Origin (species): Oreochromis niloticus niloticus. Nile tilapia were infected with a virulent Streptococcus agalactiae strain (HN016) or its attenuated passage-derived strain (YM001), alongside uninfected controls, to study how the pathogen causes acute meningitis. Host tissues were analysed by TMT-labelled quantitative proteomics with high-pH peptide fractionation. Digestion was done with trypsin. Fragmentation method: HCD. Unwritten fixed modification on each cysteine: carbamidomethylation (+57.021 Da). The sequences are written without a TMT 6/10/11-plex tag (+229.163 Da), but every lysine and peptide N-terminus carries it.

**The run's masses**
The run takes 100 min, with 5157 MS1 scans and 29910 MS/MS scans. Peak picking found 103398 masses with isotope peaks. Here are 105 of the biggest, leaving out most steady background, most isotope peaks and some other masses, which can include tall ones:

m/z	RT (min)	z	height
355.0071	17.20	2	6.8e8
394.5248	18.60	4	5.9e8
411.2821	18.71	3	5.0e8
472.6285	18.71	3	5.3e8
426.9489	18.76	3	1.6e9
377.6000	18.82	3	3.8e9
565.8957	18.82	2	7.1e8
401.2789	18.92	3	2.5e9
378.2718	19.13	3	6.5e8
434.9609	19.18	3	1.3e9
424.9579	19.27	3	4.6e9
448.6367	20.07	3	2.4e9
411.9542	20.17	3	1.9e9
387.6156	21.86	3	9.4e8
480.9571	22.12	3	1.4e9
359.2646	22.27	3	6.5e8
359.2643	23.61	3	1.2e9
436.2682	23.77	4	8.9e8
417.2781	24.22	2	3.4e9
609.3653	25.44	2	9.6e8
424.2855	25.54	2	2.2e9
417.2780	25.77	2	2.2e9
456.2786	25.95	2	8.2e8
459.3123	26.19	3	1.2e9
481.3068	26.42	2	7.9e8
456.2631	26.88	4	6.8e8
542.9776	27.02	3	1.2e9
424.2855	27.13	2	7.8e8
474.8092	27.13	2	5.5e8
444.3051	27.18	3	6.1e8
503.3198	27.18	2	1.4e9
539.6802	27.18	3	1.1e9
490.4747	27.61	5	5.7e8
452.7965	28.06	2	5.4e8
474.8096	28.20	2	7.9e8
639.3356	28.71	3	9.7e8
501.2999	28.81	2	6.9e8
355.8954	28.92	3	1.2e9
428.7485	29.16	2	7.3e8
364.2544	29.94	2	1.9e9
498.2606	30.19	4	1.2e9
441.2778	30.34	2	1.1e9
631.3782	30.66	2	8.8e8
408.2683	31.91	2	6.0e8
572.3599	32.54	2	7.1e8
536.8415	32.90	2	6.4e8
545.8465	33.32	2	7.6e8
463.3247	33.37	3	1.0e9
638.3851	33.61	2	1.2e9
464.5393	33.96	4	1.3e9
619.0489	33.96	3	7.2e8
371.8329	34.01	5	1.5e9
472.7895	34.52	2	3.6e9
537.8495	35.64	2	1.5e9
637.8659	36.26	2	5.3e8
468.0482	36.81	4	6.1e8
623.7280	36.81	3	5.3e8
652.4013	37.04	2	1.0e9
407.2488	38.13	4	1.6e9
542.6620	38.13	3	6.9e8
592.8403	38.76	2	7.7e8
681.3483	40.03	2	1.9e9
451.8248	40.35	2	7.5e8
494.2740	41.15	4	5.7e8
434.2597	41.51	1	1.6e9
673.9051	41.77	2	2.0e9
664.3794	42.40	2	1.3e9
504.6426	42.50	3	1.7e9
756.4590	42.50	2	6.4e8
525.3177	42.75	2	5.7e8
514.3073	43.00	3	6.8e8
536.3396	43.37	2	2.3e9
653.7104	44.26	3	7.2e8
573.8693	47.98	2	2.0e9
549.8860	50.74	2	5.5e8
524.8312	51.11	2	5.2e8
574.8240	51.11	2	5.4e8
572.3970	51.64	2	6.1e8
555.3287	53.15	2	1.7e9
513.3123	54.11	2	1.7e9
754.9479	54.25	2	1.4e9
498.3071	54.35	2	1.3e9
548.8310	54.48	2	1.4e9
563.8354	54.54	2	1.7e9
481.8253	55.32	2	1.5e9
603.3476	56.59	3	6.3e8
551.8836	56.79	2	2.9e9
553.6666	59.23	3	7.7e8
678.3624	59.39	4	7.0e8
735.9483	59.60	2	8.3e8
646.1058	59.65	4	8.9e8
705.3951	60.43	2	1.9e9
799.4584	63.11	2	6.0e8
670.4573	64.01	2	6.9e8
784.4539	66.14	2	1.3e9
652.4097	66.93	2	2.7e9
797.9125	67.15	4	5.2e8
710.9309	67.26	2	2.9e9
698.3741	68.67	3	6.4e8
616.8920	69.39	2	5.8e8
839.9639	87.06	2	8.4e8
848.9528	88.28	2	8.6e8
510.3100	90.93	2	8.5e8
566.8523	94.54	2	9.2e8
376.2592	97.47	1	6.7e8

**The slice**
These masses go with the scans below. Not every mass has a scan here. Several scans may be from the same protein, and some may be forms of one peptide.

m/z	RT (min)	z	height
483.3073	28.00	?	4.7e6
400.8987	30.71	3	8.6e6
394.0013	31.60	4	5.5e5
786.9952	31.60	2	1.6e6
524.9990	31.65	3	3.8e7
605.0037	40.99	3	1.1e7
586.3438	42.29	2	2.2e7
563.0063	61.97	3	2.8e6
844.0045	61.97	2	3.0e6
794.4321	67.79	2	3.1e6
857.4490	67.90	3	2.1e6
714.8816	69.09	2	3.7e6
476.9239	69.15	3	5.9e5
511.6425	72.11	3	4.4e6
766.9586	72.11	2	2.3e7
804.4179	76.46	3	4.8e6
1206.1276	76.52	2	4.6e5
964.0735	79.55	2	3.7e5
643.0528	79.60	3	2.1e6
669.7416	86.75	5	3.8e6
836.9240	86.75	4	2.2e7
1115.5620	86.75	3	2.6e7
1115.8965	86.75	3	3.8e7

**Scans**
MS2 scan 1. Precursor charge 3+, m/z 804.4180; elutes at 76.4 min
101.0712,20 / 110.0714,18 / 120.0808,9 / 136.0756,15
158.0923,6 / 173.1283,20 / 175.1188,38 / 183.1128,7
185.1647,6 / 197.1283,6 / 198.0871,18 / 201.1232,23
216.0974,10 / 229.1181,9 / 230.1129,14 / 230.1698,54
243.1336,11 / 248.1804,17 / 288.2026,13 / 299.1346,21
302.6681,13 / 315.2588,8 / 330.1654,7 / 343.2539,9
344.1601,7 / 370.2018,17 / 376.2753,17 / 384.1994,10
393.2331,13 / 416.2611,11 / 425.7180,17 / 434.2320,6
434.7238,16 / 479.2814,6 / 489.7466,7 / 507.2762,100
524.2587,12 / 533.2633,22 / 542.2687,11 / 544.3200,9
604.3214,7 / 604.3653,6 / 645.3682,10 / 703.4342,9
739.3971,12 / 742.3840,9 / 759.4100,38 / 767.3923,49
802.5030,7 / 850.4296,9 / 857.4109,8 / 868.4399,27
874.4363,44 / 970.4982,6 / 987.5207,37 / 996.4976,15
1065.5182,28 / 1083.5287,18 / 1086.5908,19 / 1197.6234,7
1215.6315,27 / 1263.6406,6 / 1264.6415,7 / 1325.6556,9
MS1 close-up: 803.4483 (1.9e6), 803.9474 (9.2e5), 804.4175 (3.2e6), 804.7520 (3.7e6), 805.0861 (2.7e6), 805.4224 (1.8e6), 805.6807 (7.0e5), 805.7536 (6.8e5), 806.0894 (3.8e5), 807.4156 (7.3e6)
Leading candidate: YNPYTQSIEVLDNTQQLR - 99%
Source protein: Phenylalanine-4-hydroxylase (PAH, A0A669DAC5)
Identified fragments: 175.1188 y1 | 288.2026 y2 | 416.2611 y3 | 544.3200 y4 | 645.3682 y5 | 759.4100 y6 | 874.4363 y7 | 987.5207 y8 | 1086.5908 y9 | 1215.6315 y10 | 393.2331 b1 | 507.2762 b2 | 767.3923 b4 | 868.4399 b5 | 996.4976 b6 | 1083.5287 b7 | 1325.6556 b9 | 158.0923 y1-NH3 | 742.3840 y6-NH3 | 857.4109 y7-NH3 | 970.4982 y8-NH3 | 1197.6234 y10-H2O | 850.4296 b5-H2O | 1065.5182 b7-H2O | 479.2814 a2 | 739.3971 a4 | 173.1283 internal-SI-CO | 183.1128 internal-SI-H2O | 198.0871 internal-QS-H2O | 201.1232 internal-SI | 216.0974 internal-QS | 229.1181 internal-EV | 230.1129 internal-TQ | 243.1336 internal-IE | 330.1654 internal-SIE | 101.0712 imm(Q) | 136.0756 imm(Y) | 230.1698 tag ion

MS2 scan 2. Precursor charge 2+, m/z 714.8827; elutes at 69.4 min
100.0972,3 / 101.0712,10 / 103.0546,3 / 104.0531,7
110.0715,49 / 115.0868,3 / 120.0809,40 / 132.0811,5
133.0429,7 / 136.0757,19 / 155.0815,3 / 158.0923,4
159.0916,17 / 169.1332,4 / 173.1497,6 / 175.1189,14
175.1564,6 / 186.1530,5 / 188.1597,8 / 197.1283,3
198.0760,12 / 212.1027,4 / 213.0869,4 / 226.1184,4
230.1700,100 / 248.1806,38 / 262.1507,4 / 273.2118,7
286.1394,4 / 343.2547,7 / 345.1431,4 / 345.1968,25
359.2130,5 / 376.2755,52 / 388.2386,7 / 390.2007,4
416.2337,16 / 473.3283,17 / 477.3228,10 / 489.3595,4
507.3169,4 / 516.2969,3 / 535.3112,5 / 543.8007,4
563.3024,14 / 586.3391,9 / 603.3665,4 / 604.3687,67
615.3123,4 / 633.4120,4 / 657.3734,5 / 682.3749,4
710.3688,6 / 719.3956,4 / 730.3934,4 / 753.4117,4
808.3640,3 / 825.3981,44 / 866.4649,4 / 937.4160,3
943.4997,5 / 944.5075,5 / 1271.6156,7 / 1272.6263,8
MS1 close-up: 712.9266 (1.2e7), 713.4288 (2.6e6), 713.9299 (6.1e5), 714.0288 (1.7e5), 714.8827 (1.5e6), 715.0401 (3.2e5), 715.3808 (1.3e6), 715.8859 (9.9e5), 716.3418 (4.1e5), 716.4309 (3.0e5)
Leading candidate: DAFFDPMK - 99%
Source protein: Integrin subunit alpha 1 (ITGA1, A0A669F7F4)
Identified fragments: 376.2755 y1 | 507.3169 y2 | 604.3687 y3 | 719.3956 y4 | 866.4649 y5 | 345.1968 b1 | 416.2337 b2 | 563.3024 b3 | 710.3688 b4 | 825.3981 b5 | 388.2386 a2 | 535.3112 a3 | 682.3749 a4 | 104.0531 imm(M) | 120.0809 imm(F) | 230.1700 tag ion

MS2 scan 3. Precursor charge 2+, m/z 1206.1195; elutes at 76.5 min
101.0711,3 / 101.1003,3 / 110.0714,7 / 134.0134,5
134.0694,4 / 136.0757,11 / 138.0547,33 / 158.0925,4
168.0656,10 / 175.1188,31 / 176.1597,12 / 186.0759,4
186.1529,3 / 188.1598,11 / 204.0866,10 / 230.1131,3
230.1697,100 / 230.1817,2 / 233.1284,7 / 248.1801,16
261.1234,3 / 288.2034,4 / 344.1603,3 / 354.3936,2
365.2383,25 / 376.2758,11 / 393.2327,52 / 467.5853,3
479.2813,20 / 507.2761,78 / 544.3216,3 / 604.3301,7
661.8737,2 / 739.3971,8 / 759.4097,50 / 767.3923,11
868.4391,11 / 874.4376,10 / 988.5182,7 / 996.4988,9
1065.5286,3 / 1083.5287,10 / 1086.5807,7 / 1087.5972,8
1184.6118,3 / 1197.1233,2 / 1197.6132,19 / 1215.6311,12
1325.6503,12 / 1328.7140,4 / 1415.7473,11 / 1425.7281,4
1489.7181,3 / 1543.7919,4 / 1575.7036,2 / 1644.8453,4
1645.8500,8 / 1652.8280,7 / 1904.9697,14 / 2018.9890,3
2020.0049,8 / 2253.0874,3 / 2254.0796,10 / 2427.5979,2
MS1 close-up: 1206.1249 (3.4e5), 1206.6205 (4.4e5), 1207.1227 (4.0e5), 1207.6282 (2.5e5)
The same neutral mass as scan 1, in a different charge state and at about the same time. Recurring here: scan 1's b9, y1, y2, y4, y6, y7, y9 and y10.
Leading candidate: YNPYTQSIEVLDNTQQLR - 99%
Source protein: Phenylalanine-4-hydroxylase (PAH, A0A669DAC5)
Identified fragments: 175.1188 y1 | 288.2034 y2 | 544.3216 y4 | 759.4097 y6 | 874.4376 y7 | 1086.5807 y9 | 1215.6311 y10 | 1328.7140 y11 | 1415.7473 y12 | 1543.7919 y13 | 1644.8453 y14 | 1904.9697 y16 | 393.2327 b1 | 507.2761 b2 | 604.3301 b3 | 767.3923 b4 | 868.4391 b5 | 996.4988 b6 | 1083.5287 b7 | 1325.6503 b9 | 1652.8280 b12 | 158.0925 y1-NH3 | 1065.5286 b7-H2O | 365.2383 a1 | 479.2813 a2 | 739.3971 a4 | 1197.1233 p-H2O 2+ | 1197.6132 p-NH3 2+ | 230.1131 internal-TQ | 233.1284 internal-PY-CO | 261.1234 internal-PY | 101.0711 imm(Q) | 136.0757 imm(Y) | 230.1697 tag ion

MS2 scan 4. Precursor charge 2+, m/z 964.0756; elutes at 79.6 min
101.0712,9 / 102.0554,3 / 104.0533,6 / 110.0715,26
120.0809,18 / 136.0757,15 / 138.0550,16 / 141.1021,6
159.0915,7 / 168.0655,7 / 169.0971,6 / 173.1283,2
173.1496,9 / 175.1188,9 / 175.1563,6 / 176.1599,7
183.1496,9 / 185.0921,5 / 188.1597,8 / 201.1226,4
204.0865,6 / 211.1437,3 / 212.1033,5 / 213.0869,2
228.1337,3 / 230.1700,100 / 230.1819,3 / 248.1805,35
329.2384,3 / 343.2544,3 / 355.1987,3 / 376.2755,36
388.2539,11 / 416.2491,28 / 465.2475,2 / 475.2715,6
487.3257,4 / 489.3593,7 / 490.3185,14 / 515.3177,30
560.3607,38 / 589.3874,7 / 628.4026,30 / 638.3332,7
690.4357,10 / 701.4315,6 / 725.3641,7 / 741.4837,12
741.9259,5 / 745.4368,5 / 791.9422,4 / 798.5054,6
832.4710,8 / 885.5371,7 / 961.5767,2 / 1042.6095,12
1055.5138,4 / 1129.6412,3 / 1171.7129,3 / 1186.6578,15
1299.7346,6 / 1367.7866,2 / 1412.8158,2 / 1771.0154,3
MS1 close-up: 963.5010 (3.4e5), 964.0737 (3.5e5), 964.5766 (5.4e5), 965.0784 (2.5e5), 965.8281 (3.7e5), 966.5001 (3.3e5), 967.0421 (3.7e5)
Leading candidate: WVLIGSPLSGQPSK - 99%
Source protein: Integrin subunit alpha 1 (ITGA1, A0A669F7F4)
Identified fragments: 376.2755 y1 | 560.3607 y3 | 745.4368 y5 | 832.4710 y6 | 1042.6095 y8 | 1129.6412 y9 | 1186.6578 y10 | 1299.7346 y11 | 1412.8158 y12 | 416.2491 b1 | 515.3177 b2 | 628.4026 b3 | 741.4837 b4 | 798.5054 b5 | 885.5371 b6 | 1367.7866 b11 | 388.2539 a1 | 487.3257 a2 | 355.1987 internal-IGSP | 101.0712 imm(Q) | 159.0915 imm(W) | 230.1700 tag ion

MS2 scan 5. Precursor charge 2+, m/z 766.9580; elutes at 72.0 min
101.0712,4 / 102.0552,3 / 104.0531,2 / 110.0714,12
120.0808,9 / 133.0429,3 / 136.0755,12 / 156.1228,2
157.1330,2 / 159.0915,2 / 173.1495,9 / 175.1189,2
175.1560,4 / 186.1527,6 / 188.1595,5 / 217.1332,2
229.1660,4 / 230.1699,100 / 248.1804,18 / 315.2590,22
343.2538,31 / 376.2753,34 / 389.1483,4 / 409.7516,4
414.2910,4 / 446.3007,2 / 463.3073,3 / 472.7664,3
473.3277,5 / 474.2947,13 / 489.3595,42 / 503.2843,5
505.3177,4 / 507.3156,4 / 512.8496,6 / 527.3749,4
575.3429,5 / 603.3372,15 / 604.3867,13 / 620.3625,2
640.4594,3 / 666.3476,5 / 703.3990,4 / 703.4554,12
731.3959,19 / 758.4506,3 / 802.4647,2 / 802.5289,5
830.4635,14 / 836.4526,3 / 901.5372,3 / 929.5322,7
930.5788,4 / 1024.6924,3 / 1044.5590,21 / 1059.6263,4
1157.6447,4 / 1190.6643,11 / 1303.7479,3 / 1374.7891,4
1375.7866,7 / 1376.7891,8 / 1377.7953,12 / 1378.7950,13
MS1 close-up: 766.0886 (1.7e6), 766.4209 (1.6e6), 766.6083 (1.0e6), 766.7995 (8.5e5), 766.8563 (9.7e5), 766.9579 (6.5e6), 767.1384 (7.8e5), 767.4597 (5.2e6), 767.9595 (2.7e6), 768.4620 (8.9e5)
Leading candidate: IMEQVVDLK - 99%
Source protein: NCC receptor 1 like protein (NCCRP 1 like, Q8AYM2)
Identified fragments: 376.2753 y1 | 489.3595 y2 | 604.3867 y3 | 703.4554 y4 | 802.5289 y5 | 930.5788 y6 | 1059.6263 y7 | 1190.6643 y8 | 343.2538 b1 | 474.2947 b2 | 603.3372 b3 | 731.3959 b4 | 830.4635 b5 | 929.5322 b6 | 1044.5590 b7 | 1157.6447 b8 | 315.2590 a1 | 446.3007 a2 | 575.3429 a3 | 703.3990 a4 | 802.4647 a5 | 901.5372 a6 | 758.4506 p-NH3 2+ | 389.1483 internal-MEQ | 101.0712 imm(Q) | 102.0552 imm(E) | 104.0531 imm(M) | 230.1699 tag ion

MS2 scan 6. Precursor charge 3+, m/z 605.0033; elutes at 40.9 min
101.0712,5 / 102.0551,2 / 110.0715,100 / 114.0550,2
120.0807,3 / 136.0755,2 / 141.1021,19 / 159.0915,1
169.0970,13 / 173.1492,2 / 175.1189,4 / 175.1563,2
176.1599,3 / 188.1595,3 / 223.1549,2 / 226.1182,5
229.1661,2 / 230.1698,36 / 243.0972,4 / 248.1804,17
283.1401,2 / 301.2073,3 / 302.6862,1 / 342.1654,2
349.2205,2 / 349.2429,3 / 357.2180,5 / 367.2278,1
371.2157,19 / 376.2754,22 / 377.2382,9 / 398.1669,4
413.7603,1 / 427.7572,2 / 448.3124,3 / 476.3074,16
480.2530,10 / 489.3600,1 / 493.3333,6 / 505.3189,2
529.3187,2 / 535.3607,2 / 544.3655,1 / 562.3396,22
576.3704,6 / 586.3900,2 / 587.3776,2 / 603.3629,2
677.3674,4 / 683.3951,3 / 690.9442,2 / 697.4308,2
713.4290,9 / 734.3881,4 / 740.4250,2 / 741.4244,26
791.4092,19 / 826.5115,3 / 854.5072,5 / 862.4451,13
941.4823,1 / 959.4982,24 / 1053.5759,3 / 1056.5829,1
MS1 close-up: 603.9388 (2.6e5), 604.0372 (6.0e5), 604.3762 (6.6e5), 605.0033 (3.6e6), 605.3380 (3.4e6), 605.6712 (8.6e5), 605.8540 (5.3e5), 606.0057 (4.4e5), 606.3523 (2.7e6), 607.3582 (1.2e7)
Leading candidate: FVQHIPAGGDGEK - 99%
Source protein: Integrin subunit alpha 1 (ITGA1, A0A669F7F4)
Identified fragments: 376.2754 y1 | 505.3189 y2 | 562.3396 y3 | 677.3674 y4 | 734.3881 y5 | 791.4092 y6 | 862.4451 y7 | 959.4982 y8 | 480.2530 y8 2+ | 377.2382 b1 | 476.3074 b2 | 741.4244 b4 | 371.2157 b4 2+ | 854.5072 b5 | 427.7572 b5 2+ | 941.4823 y8-H2O | 349.2429 a1 | 448.3124 a2 | 576.3704 a3 | 713.4290 a4 | 826.5115 a5 | 141.1021 internal-PA-CO | 169.0970 internal-PA | 226.1182 internal-PAG | 283.1401 internal-PAGG | 398.1669 internal-PAGGD | 101.0712 imm(Q) | 102.0551 imm(E) | 110.0715 imm(H) | 120.0807 imm(F) | 230.1698 tag ion

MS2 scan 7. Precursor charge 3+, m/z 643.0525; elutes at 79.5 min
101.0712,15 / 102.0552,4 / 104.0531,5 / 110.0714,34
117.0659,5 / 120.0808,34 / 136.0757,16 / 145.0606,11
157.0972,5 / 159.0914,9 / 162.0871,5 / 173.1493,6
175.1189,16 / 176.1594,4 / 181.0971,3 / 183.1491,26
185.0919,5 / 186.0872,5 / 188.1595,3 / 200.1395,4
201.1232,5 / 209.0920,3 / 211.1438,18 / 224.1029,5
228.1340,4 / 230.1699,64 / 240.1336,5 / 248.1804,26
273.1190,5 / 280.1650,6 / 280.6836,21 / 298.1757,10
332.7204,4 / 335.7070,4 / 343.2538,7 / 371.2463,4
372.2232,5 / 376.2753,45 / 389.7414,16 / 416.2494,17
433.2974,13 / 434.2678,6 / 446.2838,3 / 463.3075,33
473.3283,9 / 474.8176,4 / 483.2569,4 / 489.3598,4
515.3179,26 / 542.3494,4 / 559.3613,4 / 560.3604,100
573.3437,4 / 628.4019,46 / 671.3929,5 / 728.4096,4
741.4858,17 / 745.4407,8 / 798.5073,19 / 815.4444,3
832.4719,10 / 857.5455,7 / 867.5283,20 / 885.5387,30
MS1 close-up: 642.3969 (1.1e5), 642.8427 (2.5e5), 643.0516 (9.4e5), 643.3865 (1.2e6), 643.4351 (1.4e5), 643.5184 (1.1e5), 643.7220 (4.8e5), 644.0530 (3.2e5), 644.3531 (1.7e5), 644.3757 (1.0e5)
The same neutral mass as scan 4, at another charge and at about the same time. The peaks in common include that scan's b3, b4, b5, b6, y1, y3, y5 and y6.
Leading candidate: WVLIGSPLSGQPSK - 99%
Source protein: Integrin subunit alpha 1 (ITGA1, A0A669F7F4)
Identified fragments: 376.2753 y1 | 463.3075 y2 | 560.3604 y3 | 280.6836 y3 2+ | 745.4407 y5 | 832.4719 y6 | 416.2494 b1 | 515.3179 b2 | 628.4019 b3 | 741.4858 b4 | 798.5073 b5 | 885.5387 b6 | 446.2838 y2-NH3 | 542.3494 y3-H2O | 671.3929 y4-NH3 | 335.7070 y4-H2O 2+ | 728.4096 y5-NH3 | 815.4444 y6-NH3 | 867.5283 b6-H2O | 857.5455 a6 | 117.0659 internal-GS-CO | 145.0606 internal-GS | 157.0972 internal-SP-CO | 183.1491 internal-PL-CO | 185.0919 internal-SP | 186.0872 internal-GQ | 201.1232 internal-LS | 211.1438 internal-PL | 273.1190 internal-SGQ | 280.1650 internal-SPL-H2O | 298.1757 internal-SPL | 483.2569 internal-PLSGQ | 101.0712 imm(Q) | 159.0914 imm(W) | 230.1699 tag ion

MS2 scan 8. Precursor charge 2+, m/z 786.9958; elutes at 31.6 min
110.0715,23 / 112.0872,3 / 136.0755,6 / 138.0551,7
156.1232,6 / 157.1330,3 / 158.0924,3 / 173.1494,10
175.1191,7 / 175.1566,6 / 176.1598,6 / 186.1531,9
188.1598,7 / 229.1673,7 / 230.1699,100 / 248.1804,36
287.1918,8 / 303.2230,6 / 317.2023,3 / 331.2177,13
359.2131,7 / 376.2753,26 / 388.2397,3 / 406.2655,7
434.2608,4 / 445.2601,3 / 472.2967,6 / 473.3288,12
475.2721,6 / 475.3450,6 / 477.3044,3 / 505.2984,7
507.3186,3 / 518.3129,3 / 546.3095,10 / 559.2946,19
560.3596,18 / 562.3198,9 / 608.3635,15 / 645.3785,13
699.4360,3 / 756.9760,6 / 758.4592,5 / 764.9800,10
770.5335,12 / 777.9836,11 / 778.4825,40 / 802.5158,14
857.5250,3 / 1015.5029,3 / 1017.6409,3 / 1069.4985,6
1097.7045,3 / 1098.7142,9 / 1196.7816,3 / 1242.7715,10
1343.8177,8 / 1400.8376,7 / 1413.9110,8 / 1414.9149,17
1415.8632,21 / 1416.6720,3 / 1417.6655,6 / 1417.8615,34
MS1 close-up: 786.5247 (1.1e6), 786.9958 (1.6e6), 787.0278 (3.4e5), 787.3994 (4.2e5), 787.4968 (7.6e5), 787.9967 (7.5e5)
Leading candidate: TGSAVIVRPSK - 99%
Source protein: NCC receptor 1 like protein (NCCRP 1 like, Q8AYM2)
Identified fragments: 376.2753 y1 | 560.3596 y3 | 1098.7142 y8 | 1242.7715 y10 | 331.2177 b1 | 388.2397 b2 | 475.2721 b3 | 546.3095 b4 | 645.3785 b5 | 758.4592 b6 | 857.5250 b7 | 507.3186 b8 2+ | 699.4360 y4-NH3 | 303.2230 a1 | 518.3129 a4 | 777.9836 p-H2O 2+ | 778.4825 p-NH3 2+ | 112.0872 imm(R-NH3) | 230.1699 tag ion

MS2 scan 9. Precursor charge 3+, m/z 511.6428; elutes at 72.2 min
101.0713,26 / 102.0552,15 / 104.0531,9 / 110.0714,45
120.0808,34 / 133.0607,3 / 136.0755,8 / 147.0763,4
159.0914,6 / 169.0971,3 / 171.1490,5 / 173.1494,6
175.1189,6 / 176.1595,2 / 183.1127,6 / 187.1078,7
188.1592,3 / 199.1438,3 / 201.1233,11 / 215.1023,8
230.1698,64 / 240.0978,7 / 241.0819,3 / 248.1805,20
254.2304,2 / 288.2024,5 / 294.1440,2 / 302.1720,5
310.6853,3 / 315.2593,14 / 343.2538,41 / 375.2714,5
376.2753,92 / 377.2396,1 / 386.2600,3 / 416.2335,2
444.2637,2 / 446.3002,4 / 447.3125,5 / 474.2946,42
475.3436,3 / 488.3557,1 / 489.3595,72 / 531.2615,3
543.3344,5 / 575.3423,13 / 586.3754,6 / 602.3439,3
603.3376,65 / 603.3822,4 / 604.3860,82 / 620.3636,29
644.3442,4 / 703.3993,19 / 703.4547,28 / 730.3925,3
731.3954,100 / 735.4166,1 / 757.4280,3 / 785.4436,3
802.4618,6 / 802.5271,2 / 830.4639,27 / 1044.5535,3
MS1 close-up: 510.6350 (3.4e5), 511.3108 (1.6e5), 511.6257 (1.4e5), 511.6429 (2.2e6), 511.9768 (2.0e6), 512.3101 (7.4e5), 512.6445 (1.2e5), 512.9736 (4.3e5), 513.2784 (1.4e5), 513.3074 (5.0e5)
Same neutral mass as scan 5, at another charge and at about the same time. Recurring here: that scan's b4, b5, b7, y1, y2, y3, y4 and y5.
Leading candidate: IMEQVVDLK - 99%
Source protein: NCC receptor 1 like protein (NCCRP 1 like, Q8AYM2)
Identified fragments: 376.2753 y1 | 489.3595 y2 | 604.3860 y3 | 703.4547 y4 | 802.5271 y5 | 343.2538 b1 | 474.2946 b2 | 603.3376 b3 | 731.3954 b4 | 830.4639 b5 | 1044.5535 b7 | 586.3754 y3-H2O | 315.2593 a1 | 446.3002 a2 | 575.3423 a3 | 703.3993 a4 | 171.1490 internal-VV-CO | 187.1078 internal-VD-CO | 199.1438 internal-VV | 215.1023 internal-VD | 101.0713 imm(Q) | 102.0552 imm(E) | 104.0531 imm(M) | 230.1698 tag ion

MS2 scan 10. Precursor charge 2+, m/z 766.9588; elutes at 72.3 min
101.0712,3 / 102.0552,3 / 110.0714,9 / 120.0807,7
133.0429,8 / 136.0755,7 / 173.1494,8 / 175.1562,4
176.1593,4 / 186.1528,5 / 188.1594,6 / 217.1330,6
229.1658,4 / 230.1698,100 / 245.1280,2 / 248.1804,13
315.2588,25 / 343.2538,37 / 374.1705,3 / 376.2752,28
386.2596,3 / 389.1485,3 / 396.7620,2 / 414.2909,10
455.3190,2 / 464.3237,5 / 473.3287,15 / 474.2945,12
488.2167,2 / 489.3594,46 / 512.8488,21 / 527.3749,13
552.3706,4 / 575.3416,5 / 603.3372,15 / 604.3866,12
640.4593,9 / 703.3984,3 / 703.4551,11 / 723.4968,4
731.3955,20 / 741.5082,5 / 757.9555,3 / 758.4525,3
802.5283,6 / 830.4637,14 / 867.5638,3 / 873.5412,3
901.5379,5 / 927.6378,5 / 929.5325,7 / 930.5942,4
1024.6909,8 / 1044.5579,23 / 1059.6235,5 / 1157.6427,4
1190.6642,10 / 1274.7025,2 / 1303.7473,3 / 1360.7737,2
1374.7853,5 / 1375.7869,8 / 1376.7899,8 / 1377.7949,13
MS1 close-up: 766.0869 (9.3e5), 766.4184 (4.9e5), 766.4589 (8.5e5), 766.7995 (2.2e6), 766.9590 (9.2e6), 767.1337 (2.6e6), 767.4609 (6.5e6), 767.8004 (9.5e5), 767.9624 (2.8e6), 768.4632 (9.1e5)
Same precursor as scan 5 and at about the same time. The peaks in common include scan 5's b8, y1, y2, y3, y4, y5, y7 and y8.
Leading candidate: IMEQVVDLK - 99%
Source protein: NCC receptor 1 like protein (NCCRP 1 like, Q8AYM2)
Identified fragments: 376.2752 y1 | 489.3594 y2 | 604.3866 y3 | 703.4551 y4 | 802.5283 y5 | 1059.6235 y7 | 1190.6642 y8 | 343.2538 b1 | 474.2945 b2 | 603.3372 b3 | 731.3955 b4 | 830.4637 b5 | 929.5325 b6 | 1044.5579 b7 | 1157.6427 b8 | 315.2588 a1 | 575.3416 a3 | 703.3984 a4 | 901.5379 a6 | 757.9555 p-H2O 2+ | 758.4525 p-NH3 2+ | 389.1485 internal-MEQ | 488.2167 internal-MEQV | 101.0712 imm(Q) | 102.0552 imm(E) | 230.1698 tag ion

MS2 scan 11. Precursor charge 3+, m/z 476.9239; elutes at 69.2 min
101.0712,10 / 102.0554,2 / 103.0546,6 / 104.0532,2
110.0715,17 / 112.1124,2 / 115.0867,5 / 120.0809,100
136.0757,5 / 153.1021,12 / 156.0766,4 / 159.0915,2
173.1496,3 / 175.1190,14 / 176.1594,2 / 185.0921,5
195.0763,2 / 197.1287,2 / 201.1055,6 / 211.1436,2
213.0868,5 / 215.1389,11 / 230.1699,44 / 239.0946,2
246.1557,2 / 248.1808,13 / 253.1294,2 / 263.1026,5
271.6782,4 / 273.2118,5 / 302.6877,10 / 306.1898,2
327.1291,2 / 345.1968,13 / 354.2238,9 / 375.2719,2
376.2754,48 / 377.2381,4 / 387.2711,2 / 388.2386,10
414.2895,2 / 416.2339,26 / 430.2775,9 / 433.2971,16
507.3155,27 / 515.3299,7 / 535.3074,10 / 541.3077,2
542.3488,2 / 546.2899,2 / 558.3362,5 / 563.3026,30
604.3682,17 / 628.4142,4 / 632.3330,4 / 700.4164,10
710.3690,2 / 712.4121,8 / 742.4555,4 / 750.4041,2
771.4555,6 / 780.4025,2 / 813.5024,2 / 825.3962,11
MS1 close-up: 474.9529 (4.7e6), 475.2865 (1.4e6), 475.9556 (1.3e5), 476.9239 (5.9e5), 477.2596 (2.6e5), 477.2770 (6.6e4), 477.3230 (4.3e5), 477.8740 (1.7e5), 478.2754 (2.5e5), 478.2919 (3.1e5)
Same neutral mass as scan 2, at another charge and at about the same time. Recurring here: that scan's b1, b2, b3, b4, b5, y1, y2 and y3.
Leading candidate: DAFFDPMK - 99%
Source protein: Integrin subunit alpha 1 (ITGA1, A0A669F7F4)
Identified fragments: 376.2754 y1 | 507.3155 y2 | 604.3682 y3 | 302.6877 y3 2+ | 345.1968 b1 | 416.2339 b2 | 563.3026 b3 | 710.3690 b4 | 825.3962 b5 | 388.2386 a2 | 535.3074 a3 | 185.0921 internal-DP-CO | 213.0868 internal-DP | 263.1026 internal-FD | 104.0532 imm(M) | 120.0809 imm(F) | 230.1699 tag ion

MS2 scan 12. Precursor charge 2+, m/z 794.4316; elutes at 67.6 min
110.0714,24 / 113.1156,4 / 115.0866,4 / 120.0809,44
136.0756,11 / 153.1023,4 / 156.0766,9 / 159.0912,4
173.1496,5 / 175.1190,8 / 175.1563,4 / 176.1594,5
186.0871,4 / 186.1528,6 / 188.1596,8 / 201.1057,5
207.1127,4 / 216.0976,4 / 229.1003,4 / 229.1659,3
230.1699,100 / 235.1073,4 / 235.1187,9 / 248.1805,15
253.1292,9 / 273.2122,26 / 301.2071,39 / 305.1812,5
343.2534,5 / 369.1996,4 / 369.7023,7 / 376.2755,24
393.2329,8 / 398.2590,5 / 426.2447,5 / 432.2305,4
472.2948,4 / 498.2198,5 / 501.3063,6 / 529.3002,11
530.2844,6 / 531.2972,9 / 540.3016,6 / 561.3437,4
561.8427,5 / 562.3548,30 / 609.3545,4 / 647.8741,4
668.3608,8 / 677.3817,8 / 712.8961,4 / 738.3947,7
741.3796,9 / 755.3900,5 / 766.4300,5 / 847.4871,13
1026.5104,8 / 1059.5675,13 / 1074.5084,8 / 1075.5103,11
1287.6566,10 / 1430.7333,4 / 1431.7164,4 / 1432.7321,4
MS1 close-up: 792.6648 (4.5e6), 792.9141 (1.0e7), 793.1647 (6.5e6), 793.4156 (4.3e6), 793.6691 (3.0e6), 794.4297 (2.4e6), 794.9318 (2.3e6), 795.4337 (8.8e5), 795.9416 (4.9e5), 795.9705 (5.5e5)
Leading candidate: APMPDGLDWK - 99%
Source protein: NCC receptor 1 like protein (NCCRP 1 like, Q8AYM2)
Identified fragments: 376.2755 y1 | 562.3548 y2 | 677.3817 y3 | 847.4871 y5 | 1059.5675 y7 | 530.2844 y7 2+ | 1287.6566 y9 | 301.2071 b1 | 398.2590 b2 | 529.3002 b3 | 741.3796 b5 | 1026.5104 b8 | 273.2122 a1 | 501.3063 a3 | 498.2198 internal-PDGLD | 159.0912 imm(W) | 230.1699 tag ion

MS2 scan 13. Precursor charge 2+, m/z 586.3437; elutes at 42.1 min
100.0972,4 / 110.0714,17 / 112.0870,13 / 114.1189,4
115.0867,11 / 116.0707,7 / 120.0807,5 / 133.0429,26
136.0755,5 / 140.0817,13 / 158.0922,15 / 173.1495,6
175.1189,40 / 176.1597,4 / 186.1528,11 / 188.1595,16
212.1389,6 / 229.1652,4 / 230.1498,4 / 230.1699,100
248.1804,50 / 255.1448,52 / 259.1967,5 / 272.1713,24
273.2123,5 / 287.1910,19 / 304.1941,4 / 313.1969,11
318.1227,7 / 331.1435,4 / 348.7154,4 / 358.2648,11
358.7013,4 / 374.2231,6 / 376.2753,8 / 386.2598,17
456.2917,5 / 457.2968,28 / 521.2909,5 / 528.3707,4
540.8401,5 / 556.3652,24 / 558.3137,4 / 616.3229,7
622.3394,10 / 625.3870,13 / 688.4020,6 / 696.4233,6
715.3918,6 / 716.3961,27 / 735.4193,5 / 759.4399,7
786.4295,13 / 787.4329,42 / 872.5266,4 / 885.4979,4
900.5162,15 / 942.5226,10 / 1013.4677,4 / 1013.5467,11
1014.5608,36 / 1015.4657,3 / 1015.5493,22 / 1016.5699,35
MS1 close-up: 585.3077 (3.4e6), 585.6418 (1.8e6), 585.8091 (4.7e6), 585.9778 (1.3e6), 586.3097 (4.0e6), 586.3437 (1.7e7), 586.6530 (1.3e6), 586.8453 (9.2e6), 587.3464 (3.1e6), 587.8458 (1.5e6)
Leading candidate: GVAVCALPR - 99%
Source protein: NCC receptor 1 like protein (NCCRP 1 like, Q8AYM2)
Identified fragments: 175.1189 y1 | 272.1713 y2 | 456.2917 y4 | 616.3229 y5 | 715.3918 y6 | 786.4295 y7 | 885.4979 y8 | 287.1910 b1 | 386.2598 b2 | 457.2968 b3 | 556.3652 b4 | 716.3961 b5 | 787.4329 b6 | 900.5162 b7 | 158.0922 y1-NH3 | 255.1448 y2-NH3 | 259.1967 a1 | 358.2648 a2 | 528.3707 a4 | 688.4020 a5 | 759.4399 a6 | 872.5266 a7 | 331.1435 internal-AVC | 112.0870 imm(R-NH3) | 133.0429 imm(C(cam)) | 230.1699 tag ion

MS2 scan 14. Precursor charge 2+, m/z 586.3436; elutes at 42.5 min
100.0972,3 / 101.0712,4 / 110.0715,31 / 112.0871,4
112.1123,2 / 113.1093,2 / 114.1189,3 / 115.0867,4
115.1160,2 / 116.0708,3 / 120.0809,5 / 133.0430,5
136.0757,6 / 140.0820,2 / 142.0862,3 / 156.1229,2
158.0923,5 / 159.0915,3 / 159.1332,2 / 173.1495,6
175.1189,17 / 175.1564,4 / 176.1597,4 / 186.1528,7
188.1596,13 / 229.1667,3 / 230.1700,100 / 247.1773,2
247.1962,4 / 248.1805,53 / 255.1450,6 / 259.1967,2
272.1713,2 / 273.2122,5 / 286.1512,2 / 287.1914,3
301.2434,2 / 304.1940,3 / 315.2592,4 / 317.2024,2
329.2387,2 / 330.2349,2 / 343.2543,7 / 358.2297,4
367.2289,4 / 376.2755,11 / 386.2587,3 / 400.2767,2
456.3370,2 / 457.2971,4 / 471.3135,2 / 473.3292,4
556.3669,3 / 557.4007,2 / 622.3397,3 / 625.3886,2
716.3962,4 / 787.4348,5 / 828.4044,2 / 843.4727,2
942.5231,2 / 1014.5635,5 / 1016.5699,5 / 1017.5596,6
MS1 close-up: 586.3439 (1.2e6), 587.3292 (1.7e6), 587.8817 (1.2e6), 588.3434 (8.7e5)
Same precursor as scan 13 and at about the same time. The peaks in common include scan 13's b1, b2, b3, b4, b5, b6, y1 and y2.
Leading candidate: GVAVCALPR - 90%
Source protein: NCC receptor 1 like protein (NCCRP 1 like, Q8AYM2)
Identified fragments: 175.1189 y1 | 272.1713 y2 | 287.1914 b1 | 386.2587 b2 | 457.2971 b3 | 556.3669 b4 | 716.3962 b5 | 787.4348 b6 | 158.0923 y1-NH3 | 255.1450 y2-NH3 | 259.1967 a1 | 112.0871 imm(R-NH3) | 133.0430 imm(C(cam)) | 230.1700 tag ion

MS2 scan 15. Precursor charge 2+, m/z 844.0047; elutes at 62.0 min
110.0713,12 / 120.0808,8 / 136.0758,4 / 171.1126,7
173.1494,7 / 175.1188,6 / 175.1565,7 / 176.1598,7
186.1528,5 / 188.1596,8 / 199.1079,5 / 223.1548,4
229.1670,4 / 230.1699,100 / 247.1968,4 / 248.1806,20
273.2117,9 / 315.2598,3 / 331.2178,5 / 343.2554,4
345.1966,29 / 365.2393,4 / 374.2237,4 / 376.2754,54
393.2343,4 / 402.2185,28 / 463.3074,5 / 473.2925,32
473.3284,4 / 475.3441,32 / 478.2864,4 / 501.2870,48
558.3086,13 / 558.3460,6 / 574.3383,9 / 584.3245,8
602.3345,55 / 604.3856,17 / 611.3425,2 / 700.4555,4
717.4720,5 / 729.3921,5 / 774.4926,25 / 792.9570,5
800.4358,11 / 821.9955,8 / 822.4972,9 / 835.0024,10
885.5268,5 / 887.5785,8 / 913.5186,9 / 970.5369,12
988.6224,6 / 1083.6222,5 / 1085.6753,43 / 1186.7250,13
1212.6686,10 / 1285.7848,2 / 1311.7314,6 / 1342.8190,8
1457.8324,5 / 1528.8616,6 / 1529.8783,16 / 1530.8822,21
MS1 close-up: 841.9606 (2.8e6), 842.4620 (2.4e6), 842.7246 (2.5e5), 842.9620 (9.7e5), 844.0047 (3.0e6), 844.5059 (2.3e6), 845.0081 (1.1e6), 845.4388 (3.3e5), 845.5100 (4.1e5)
Leading candidate: DGVTPTLGLEVK - 99%
Source protein: Integrin subunit alpha 1 (ITGA1, A0A669F7F4)
Identified fragments: 376.2754 y1 | 475.3441 y2 | 604.3856 y3 | 717.4720 y4 | 774.4926 y5 | 887.5785 y6 | 988.6224 y7 | 1085.6753 y8 | 1186.7250 y9 | 1285.7848 y10 | 1342.8190 y11 | 345.1966 b1 | 402.2185 b2 | 501.2870 b3 | 602.3345 b4 | 800.4358 b6 | 913.5186 b7 | 970.5369 b8 | 1083.6222 b9 | 1212.6686 b10 | 1311.7314 b11 | 584.3245 b4-H2O | 374.2237 a2 | 473.2925 a3 | 574.3383 a4 | 885.5268 a7 | 835.0024 p-H2O 2+ | 171.1126 internal-LG | 199.1079 internal-TP | 611.3425 internal-PTLGLE | 230.1699 tag ion

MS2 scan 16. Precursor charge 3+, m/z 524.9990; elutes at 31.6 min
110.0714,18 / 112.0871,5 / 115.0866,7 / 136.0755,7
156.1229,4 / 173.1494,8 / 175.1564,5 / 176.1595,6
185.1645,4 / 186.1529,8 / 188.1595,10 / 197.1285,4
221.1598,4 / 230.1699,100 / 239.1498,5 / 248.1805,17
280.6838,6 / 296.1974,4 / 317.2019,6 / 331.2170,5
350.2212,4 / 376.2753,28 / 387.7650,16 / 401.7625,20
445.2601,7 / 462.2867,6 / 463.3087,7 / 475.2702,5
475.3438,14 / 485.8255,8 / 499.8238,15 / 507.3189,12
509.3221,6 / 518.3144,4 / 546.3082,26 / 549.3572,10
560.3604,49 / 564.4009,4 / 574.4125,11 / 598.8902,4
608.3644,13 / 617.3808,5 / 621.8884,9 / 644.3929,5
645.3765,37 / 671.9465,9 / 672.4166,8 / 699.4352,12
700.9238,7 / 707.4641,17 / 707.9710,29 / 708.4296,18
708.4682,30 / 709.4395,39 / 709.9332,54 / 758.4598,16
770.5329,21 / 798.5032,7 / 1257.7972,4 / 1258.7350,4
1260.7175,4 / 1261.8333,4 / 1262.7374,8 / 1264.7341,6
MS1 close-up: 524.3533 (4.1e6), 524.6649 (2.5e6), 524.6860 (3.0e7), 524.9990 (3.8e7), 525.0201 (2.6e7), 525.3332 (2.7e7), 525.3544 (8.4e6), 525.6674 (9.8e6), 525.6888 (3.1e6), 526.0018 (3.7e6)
The same neutral mass as scan 8, at another charge and at about the same time. The peaks in common include that scan's b1, b3, b4, b5, b6, b8 2+, y1 and y3.
Leading candidate: TGSAVIVRPSK - 99%
Source protein: NCC receptor 1 like protein (NCCRP 1 like, Q8AYM2)
Identified fragments: 376.2753 y1 | 463.3087 y2 | 560.3604 y3 | 280.6838 y3 2+ | 621.8884 y10 2+ | 331.2170 b1 | 475.2702 b3 | 546.3082 b4 | 645.3765 b5 | 758.4598 b6 | 507.3189 b8 2+ | 699.4352 y4-NH3 | 350.2212 y4-NH3 2+ | 798.5032 y5-NH3 | 518.3144 a4 | 617.3808 a5 | 112.0871 imm(R-NH3) | 230.1699 tag ion

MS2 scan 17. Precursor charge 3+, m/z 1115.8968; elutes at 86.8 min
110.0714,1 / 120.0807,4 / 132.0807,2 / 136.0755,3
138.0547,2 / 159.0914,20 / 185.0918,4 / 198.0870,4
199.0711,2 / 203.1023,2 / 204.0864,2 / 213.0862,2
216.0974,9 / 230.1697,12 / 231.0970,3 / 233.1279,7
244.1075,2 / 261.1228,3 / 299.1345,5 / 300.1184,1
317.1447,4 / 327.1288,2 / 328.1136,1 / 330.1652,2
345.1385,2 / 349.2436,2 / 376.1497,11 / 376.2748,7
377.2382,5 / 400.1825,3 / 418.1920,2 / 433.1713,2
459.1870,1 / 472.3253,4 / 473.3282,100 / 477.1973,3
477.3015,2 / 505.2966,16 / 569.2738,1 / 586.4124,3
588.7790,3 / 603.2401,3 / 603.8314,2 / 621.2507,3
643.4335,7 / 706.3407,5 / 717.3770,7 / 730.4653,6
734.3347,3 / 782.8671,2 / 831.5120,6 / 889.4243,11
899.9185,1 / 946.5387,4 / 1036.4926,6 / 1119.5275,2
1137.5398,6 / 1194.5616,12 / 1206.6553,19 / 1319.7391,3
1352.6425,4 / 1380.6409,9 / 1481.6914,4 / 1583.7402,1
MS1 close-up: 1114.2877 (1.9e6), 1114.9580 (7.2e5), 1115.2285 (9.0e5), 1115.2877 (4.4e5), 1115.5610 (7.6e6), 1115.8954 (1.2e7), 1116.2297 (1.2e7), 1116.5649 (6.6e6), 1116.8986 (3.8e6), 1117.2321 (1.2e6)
Leading candidate: FQPDGDFTGWTTNTEVLPYDTSGIPK at M+1 - 90%; alternatively FQPDGDFTGWTTN(deam)TEVLPYDTSGIPK - 5%
Source protein: NCC receptor 1 like protein (NCCRP 1 like, Q8AYM2)
Identified fragments (top candidate): 376.2748 y1 | 473.3282 y2 | 586.4124 y3 | 643.4335 y4 | 730.4653 y5 | 831.5120 y6 | 946.5387 y7 | 1206.6553 y9 | 603.8314 y9 2+ | 1319.7391 y10 | 377.2382 b1 | 505.2966 b2 | 717.3770 b4 | 889.4243 b6 | 1036.4926 b7 | 1137.5398 b8 | 1194.5616 b9 | 1380.6409 b10 | 1481.6914 b11 | 1119.5275 b8-H2O | 349.2436 a1 | 477.3015 a2 | 1352.6425 a10 | 185.0918 internal-PD-CO | 198.0870 internal-TN-H2O | 203.1023 internal-TT | 213.0862 internal-PD | 216.0974 internal-TN | 231.0970 internal-TE | 233.1279 internal-PY-CO | 244.1075 internal-GW | 261.1228 internal-PY | 299.1345 internal-TTN-H2O | 317.1447 internal-TTN | 327.1288 internal-NTE-H2O | 330.1652 internal-TEV | 345.1385 internal-NTE | 376.1497 internal-PYD | 418.1920 internal-TTNT | 477.1973 internal-PYDT | 621.2507 internal-PYDTSG | 120.0807 imm(F) | 136.0755 imm(Y) | 159.0914 imm(W) | 230.1697 tag ion

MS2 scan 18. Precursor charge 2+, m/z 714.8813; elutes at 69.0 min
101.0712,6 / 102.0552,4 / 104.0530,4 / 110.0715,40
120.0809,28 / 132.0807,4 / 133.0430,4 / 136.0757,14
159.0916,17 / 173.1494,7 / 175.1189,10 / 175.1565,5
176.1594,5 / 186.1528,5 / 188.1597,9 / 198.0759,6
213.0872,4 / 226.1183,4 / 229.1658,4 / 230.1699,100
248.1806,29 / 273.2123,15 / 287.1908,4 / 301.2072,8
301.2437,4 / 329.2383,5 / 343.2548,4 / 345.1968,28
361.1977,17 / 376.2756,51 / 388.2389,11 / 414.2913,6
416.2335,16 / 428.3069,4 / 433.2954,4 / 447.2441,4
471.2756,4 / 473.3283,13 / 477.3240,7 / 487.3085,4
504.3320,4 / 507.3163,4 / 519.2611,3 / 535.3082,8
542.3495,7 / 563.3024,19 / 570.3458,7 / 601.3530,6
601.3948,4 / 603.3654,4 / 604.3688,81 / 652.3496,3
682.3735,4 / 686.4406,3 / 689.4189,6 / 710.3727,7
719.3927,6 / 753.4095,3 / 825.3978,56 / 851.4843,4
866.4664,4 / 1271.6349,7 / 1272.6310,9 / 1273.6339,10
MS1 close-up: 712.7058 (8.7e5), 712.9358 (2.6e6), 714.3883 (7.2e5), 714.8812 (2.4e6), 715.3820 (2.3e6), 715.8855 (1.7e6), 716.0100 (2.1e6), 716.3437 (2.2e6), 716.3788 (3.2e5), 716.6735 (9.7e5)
Same neutral mass as scan 11, at another charge and at about the same time. The peaks in common include scan 11's b1, b2, b3, b4, b5, y1, y2 and y3.
Leading candidate: DAFFDPMK - 99%
Source protein: Integrin subunit alpha 1 (ITGA1, A0A669F7F4)
Identified fragments: 376.2756 y1 | 507.3163 y2 | 604.3688 y3 | 719.3927 y4 | 866.4664 y5 | 345.1968 b1 | 416.2335 b2 | 563.3024 b3 | 710.3727 b4 | 825.3978 b5 | 388.2389 a2 | 535.3082 a3 | 682.3735 a4 | 213.0872 internal-DP | 104.0530 imm(M) | 120.0809 imm(F) | 230.1699 tag ion

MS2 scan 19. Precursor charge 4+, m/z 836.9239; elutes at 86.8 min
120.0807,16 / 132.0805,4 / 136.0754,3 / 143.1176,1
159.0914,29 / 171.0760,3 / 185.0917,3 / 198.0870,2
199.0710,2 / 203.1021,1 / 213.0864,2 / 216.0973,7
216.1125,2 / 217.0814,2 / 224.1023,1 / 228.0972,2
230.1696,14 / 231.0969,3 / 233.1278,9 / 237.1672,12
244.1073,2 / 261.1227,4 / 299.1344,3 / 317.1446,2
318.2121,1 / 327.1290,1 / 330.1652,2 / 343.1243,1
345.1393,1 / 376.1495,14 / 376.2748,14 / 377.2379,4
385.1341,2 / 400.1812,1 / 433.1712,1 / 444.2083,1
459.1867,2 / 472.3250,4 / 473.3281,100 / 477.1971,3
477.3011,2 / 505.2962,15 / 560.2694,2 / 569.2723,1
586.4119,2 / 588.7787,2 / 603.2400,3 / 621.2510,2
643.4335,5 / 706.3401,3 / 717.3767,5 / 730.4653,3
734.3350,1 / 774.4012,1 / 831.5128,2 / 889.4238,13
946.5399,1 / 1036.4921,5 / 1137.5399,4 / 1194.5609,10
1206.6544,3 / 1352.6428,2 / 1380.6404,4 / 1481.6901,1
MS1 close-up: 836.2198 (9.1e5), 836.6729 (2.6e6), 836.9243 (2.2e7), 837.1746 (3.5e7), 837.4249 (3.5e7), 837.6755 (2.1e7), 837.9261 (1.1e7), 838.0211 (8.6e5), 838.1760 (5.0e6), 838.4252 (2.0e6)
Leading candidate: FQPDGDFTGWTTNTEVLPYDTSGIPK - 99%
Source protein: NCC receptor 1 like protein (NCCRP 1 like, Q8AYM2)
Identified fragments: 376.2748 y1 | 473.3281 y2 | 237.1672 y2 2+ | 586.4119 y3 | 643.4335 y4 | 730.4653 y5 | 831.5128 y6 | 946.5399 y7 | 1206.6544 y9 | 377.2379 b1 | 505.2962 b2 | 717.3767 b4 | 774.4012 b5 | 889.4238 b6 | 1036.4921 b7 | 1137.5399 b8 | 1194.5609 b9 | 1380.6404 b10 | 1481.6901 b11 | 477.3011 a2 | 1352.6428 a10 | 185.0917 internal-PD-CO | 198.0870 internal-TN-H2O | 199.0710 internal-DT-H2O | 203.1021 internal-TT | 213.0864 internal-PD | 216.0973 internal-TN | 216.1125 internal-GW-CO | 217.0814 internal-DT | 231.0969 internal-TE | 233.1278 internal-PY-CO | 244.1073 internal-GW | 261.1227 internal-PY | 299.1344 internal-TTN-H2O | 317.1446 internal-TTN | 327.1290 internal-NTE-H2O | 330.1652 internal-TEV | 345.1393 internal-NTE | 376.1495 internal-PYD | 385.1341 internal-PDGD | 444.2083 internal-NTEV | 477.1971 internal-PYDT | 621.2510 internal-PYDTSG | 120.0807 imm(F) | 136.0754 imm(Y) | 159.0914 imm(W) | 230.1696 tag ion

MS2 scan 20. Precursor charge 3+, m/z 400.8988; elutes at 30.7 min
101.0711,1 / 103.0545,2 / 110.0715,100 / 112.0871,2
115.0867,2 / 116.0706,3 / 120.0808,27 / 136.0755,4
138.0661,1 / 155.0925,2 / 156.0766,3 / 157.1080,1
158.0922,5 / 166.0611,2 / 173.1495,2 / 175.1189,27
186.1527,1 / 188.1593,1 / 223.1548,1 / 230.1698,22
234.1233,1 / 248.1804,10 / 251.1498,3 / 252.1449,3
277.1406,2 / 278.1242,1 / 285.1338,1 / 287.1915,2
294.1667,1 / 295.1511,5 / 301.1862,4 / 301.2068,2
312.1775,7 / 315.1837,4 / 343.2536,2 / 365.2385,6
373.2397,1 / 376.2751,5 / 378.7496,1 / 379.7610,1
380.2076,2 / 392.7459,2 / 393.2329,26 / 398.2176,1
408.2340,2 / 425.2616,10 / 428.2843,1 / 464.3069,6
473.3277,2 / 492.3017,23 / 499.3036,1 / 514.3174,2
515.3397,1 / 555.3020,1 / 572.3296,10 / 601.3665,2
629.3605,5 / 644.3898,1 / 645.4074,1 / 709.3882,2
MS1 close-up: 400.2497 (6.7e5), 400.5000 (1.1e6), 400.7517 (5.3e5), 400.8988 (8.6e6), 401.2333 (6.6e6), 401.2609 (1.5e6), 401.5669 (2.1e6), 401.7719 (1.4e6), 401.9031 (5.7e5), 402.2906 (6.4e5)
Leading candidate: YVHFLHR - 99%
Source protein: NCC receptor 1 like protein (NCCRP 1 like, Q8AYM2)
Identified fragments: 175.1189 y1 | 312.1775 y2 | 425.2616 y3 | 572.3296 y4 | 709.3882 y5 | 393.2329 b1 | 492.3017 b2 | 629.3605 b3 | 315.1837 b3 2+ | 157.1080 y1-H2O | 158.0922 y1-NH3 | 294.1667 y2-H2O | 295.1511 y2-NH3 | 408.2340 y3-NH3 | 555.3020 y4-NH3 | 365.2385 a1 | 464.3069 a2 | 601.3665 a3 | 223.1548 internal-LH-CO | 251.1498 internal-LH | 285.1338 internal-HF | 398.2176 internal-HFL | 110.0715 imm(H) | 112.0871 imm(R-NH3) | 120.0808 imm(F) | 136.0755 imm(Y) | 230.1698 tag ion

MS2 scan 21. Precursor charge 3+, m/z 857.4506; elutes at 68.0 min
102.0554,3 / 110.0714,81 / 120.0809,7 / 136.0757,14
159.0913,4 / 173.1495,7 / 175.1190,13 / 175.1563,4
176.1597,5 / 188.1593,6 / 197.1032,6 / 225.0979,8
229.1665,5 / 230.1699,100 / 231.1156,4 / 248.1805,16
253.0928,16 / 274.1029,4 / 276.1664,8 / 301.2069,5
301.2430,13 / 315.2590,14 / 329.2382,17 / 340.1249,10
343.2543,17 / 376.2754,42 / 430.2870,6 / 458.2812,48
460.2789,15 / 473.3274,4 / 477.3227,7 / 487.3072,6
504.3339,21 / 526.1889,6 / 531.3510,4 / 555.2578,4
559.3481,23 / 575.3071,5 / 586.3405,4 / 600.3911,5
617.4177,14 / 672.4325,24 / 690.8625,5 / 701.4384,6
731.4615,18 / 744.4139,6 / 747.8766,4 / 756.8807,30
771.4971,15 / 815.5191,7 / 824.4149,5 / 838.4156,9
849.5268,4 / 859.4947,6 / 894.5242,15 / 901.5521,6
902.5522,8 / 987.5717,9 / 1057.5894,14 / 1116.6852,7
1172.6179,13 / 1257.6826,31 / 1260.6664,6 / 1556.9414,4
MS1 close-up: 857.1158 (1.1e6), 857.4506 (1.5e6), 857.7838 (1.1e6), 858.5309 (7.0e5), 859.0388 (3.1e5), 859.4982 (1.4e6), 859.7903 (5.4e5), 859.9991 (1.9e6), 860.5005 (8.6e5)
Leading candidate: VMVIVTDGESHDYYNLQK at M+1 - 99%
Source protein: Integrin subunit alpha 1 (ITGA1, A0A669F7F4)
Identified fragments: 376.2754 y1 | 504.3339 y2 | 617.4177 y3 | 731.4615 y4 | 894.5242 y5 | 1057.5894 y6 | 1172.6179 y7 | 329.2382 b1 | 460.2789 b2 | 559.3481 b3 | 672.4325 b4 | 771.4971 b5 | 987.5717 b7 | 1260.6664 b10 | 756.8807 b12 2+ | 838.4156 b13 2+ | 487.3072 y2-NH3 | 600.3911 y3-NH3 | 747.8766 b12-H2O 2+ | 301.2430 a1 | 531.3510 a3 | 197.1032 internal-SH-CO | 225.0979 internal-SH | 231.1156 internal-MV | 253.0928 internal-HD | 274.1029 internal-TDG | 340.1249 internal-SHD | 102.0554 imm(E) | 110.0714 imm(H) | 136.0757 imm(Y) | 230.1699 tag ion

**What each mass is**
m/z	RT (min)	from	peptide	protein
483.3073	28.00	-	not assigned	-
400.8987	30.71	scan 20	YVHFLHR	NCCRP 1 like
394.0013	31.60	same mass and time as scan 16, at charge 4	TGSAVIVRPSK	NCCRP 1 like
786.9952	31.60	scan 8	TGSAVIVRPSK	NCCRP 1 like
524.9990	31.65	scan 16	TGSAVIVRPSK	NCCRP 1 like
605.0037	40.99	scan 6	FVQHIPAGGDGEK	ITGA1
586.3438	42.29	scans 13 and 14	GVAVCALPR	NCCRP 1 like
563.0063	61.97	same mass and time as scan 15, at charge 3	DGVTPTLGLEVK	ITGA1
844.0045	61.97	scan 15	DGVTPTLGLEVK	ITGA1
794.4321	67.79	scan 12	APMPDGLDWK	NCCRP 1 like
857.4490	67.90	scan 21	VMVIVTDGESHDYYNLQK at M+1	ITGA1
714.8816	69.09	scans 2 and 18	DAFFDPMK	ITGA1
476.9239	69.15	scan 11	DAFFDPMK	ITGA1
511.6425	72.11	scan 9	IMEQVVDLK	NCCRP 1 like
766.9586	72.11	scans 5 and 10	IMEQVVDLK	NCCRP 1 like
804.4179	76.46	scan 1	YNPYTQSIEVLDNTQQLR	PAH
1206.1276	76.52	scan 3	YNPYTQSIEVLDNTQQLR	PAH
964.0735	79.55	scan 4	WVLIGSPLSGQPSK	ITGA1
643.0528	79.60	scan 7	WVLIGSPLSGQPSK	ITGA1
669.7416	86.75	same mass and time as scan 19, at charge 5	FQPDGDFTGWTTNTEVLPYDTSGIPK	NCCRP 1 like
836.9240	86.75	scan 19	FQPDGDFTGWTTNTEVLPYDTSGIPK	NCCRP 1 like
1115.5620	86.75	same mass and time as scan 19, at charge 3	FQPDGDFTGWTTNTEVLPYDTSGIPK	NCCRP 1 like
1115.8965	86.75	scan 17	FQPDGDFTGWTTNTEVLPYDTSGIPK at M+1	NCCRP 1 like

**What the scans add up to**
- Scans 2, 4, 6, 7, 11, 15, 18 and 21: 5 peptides of Integrin subunit alpha 1 (ITGA1, A0A669F7F4). These scans cover residues 58-71, 271-288, 418-425, 614-626 and 999-1010 of its 1190 residues.
- Scans 5, 8, 9, 10, 12, 13, 14, 16, 17, 19 and 20: 6 peptides of NCC receptor 1 like protein (NCCRP 1 like, Q8AYM2). These scans cover residues 19-28, 71-105, 110-118, 199-205 and 220-230 of its 233 residues.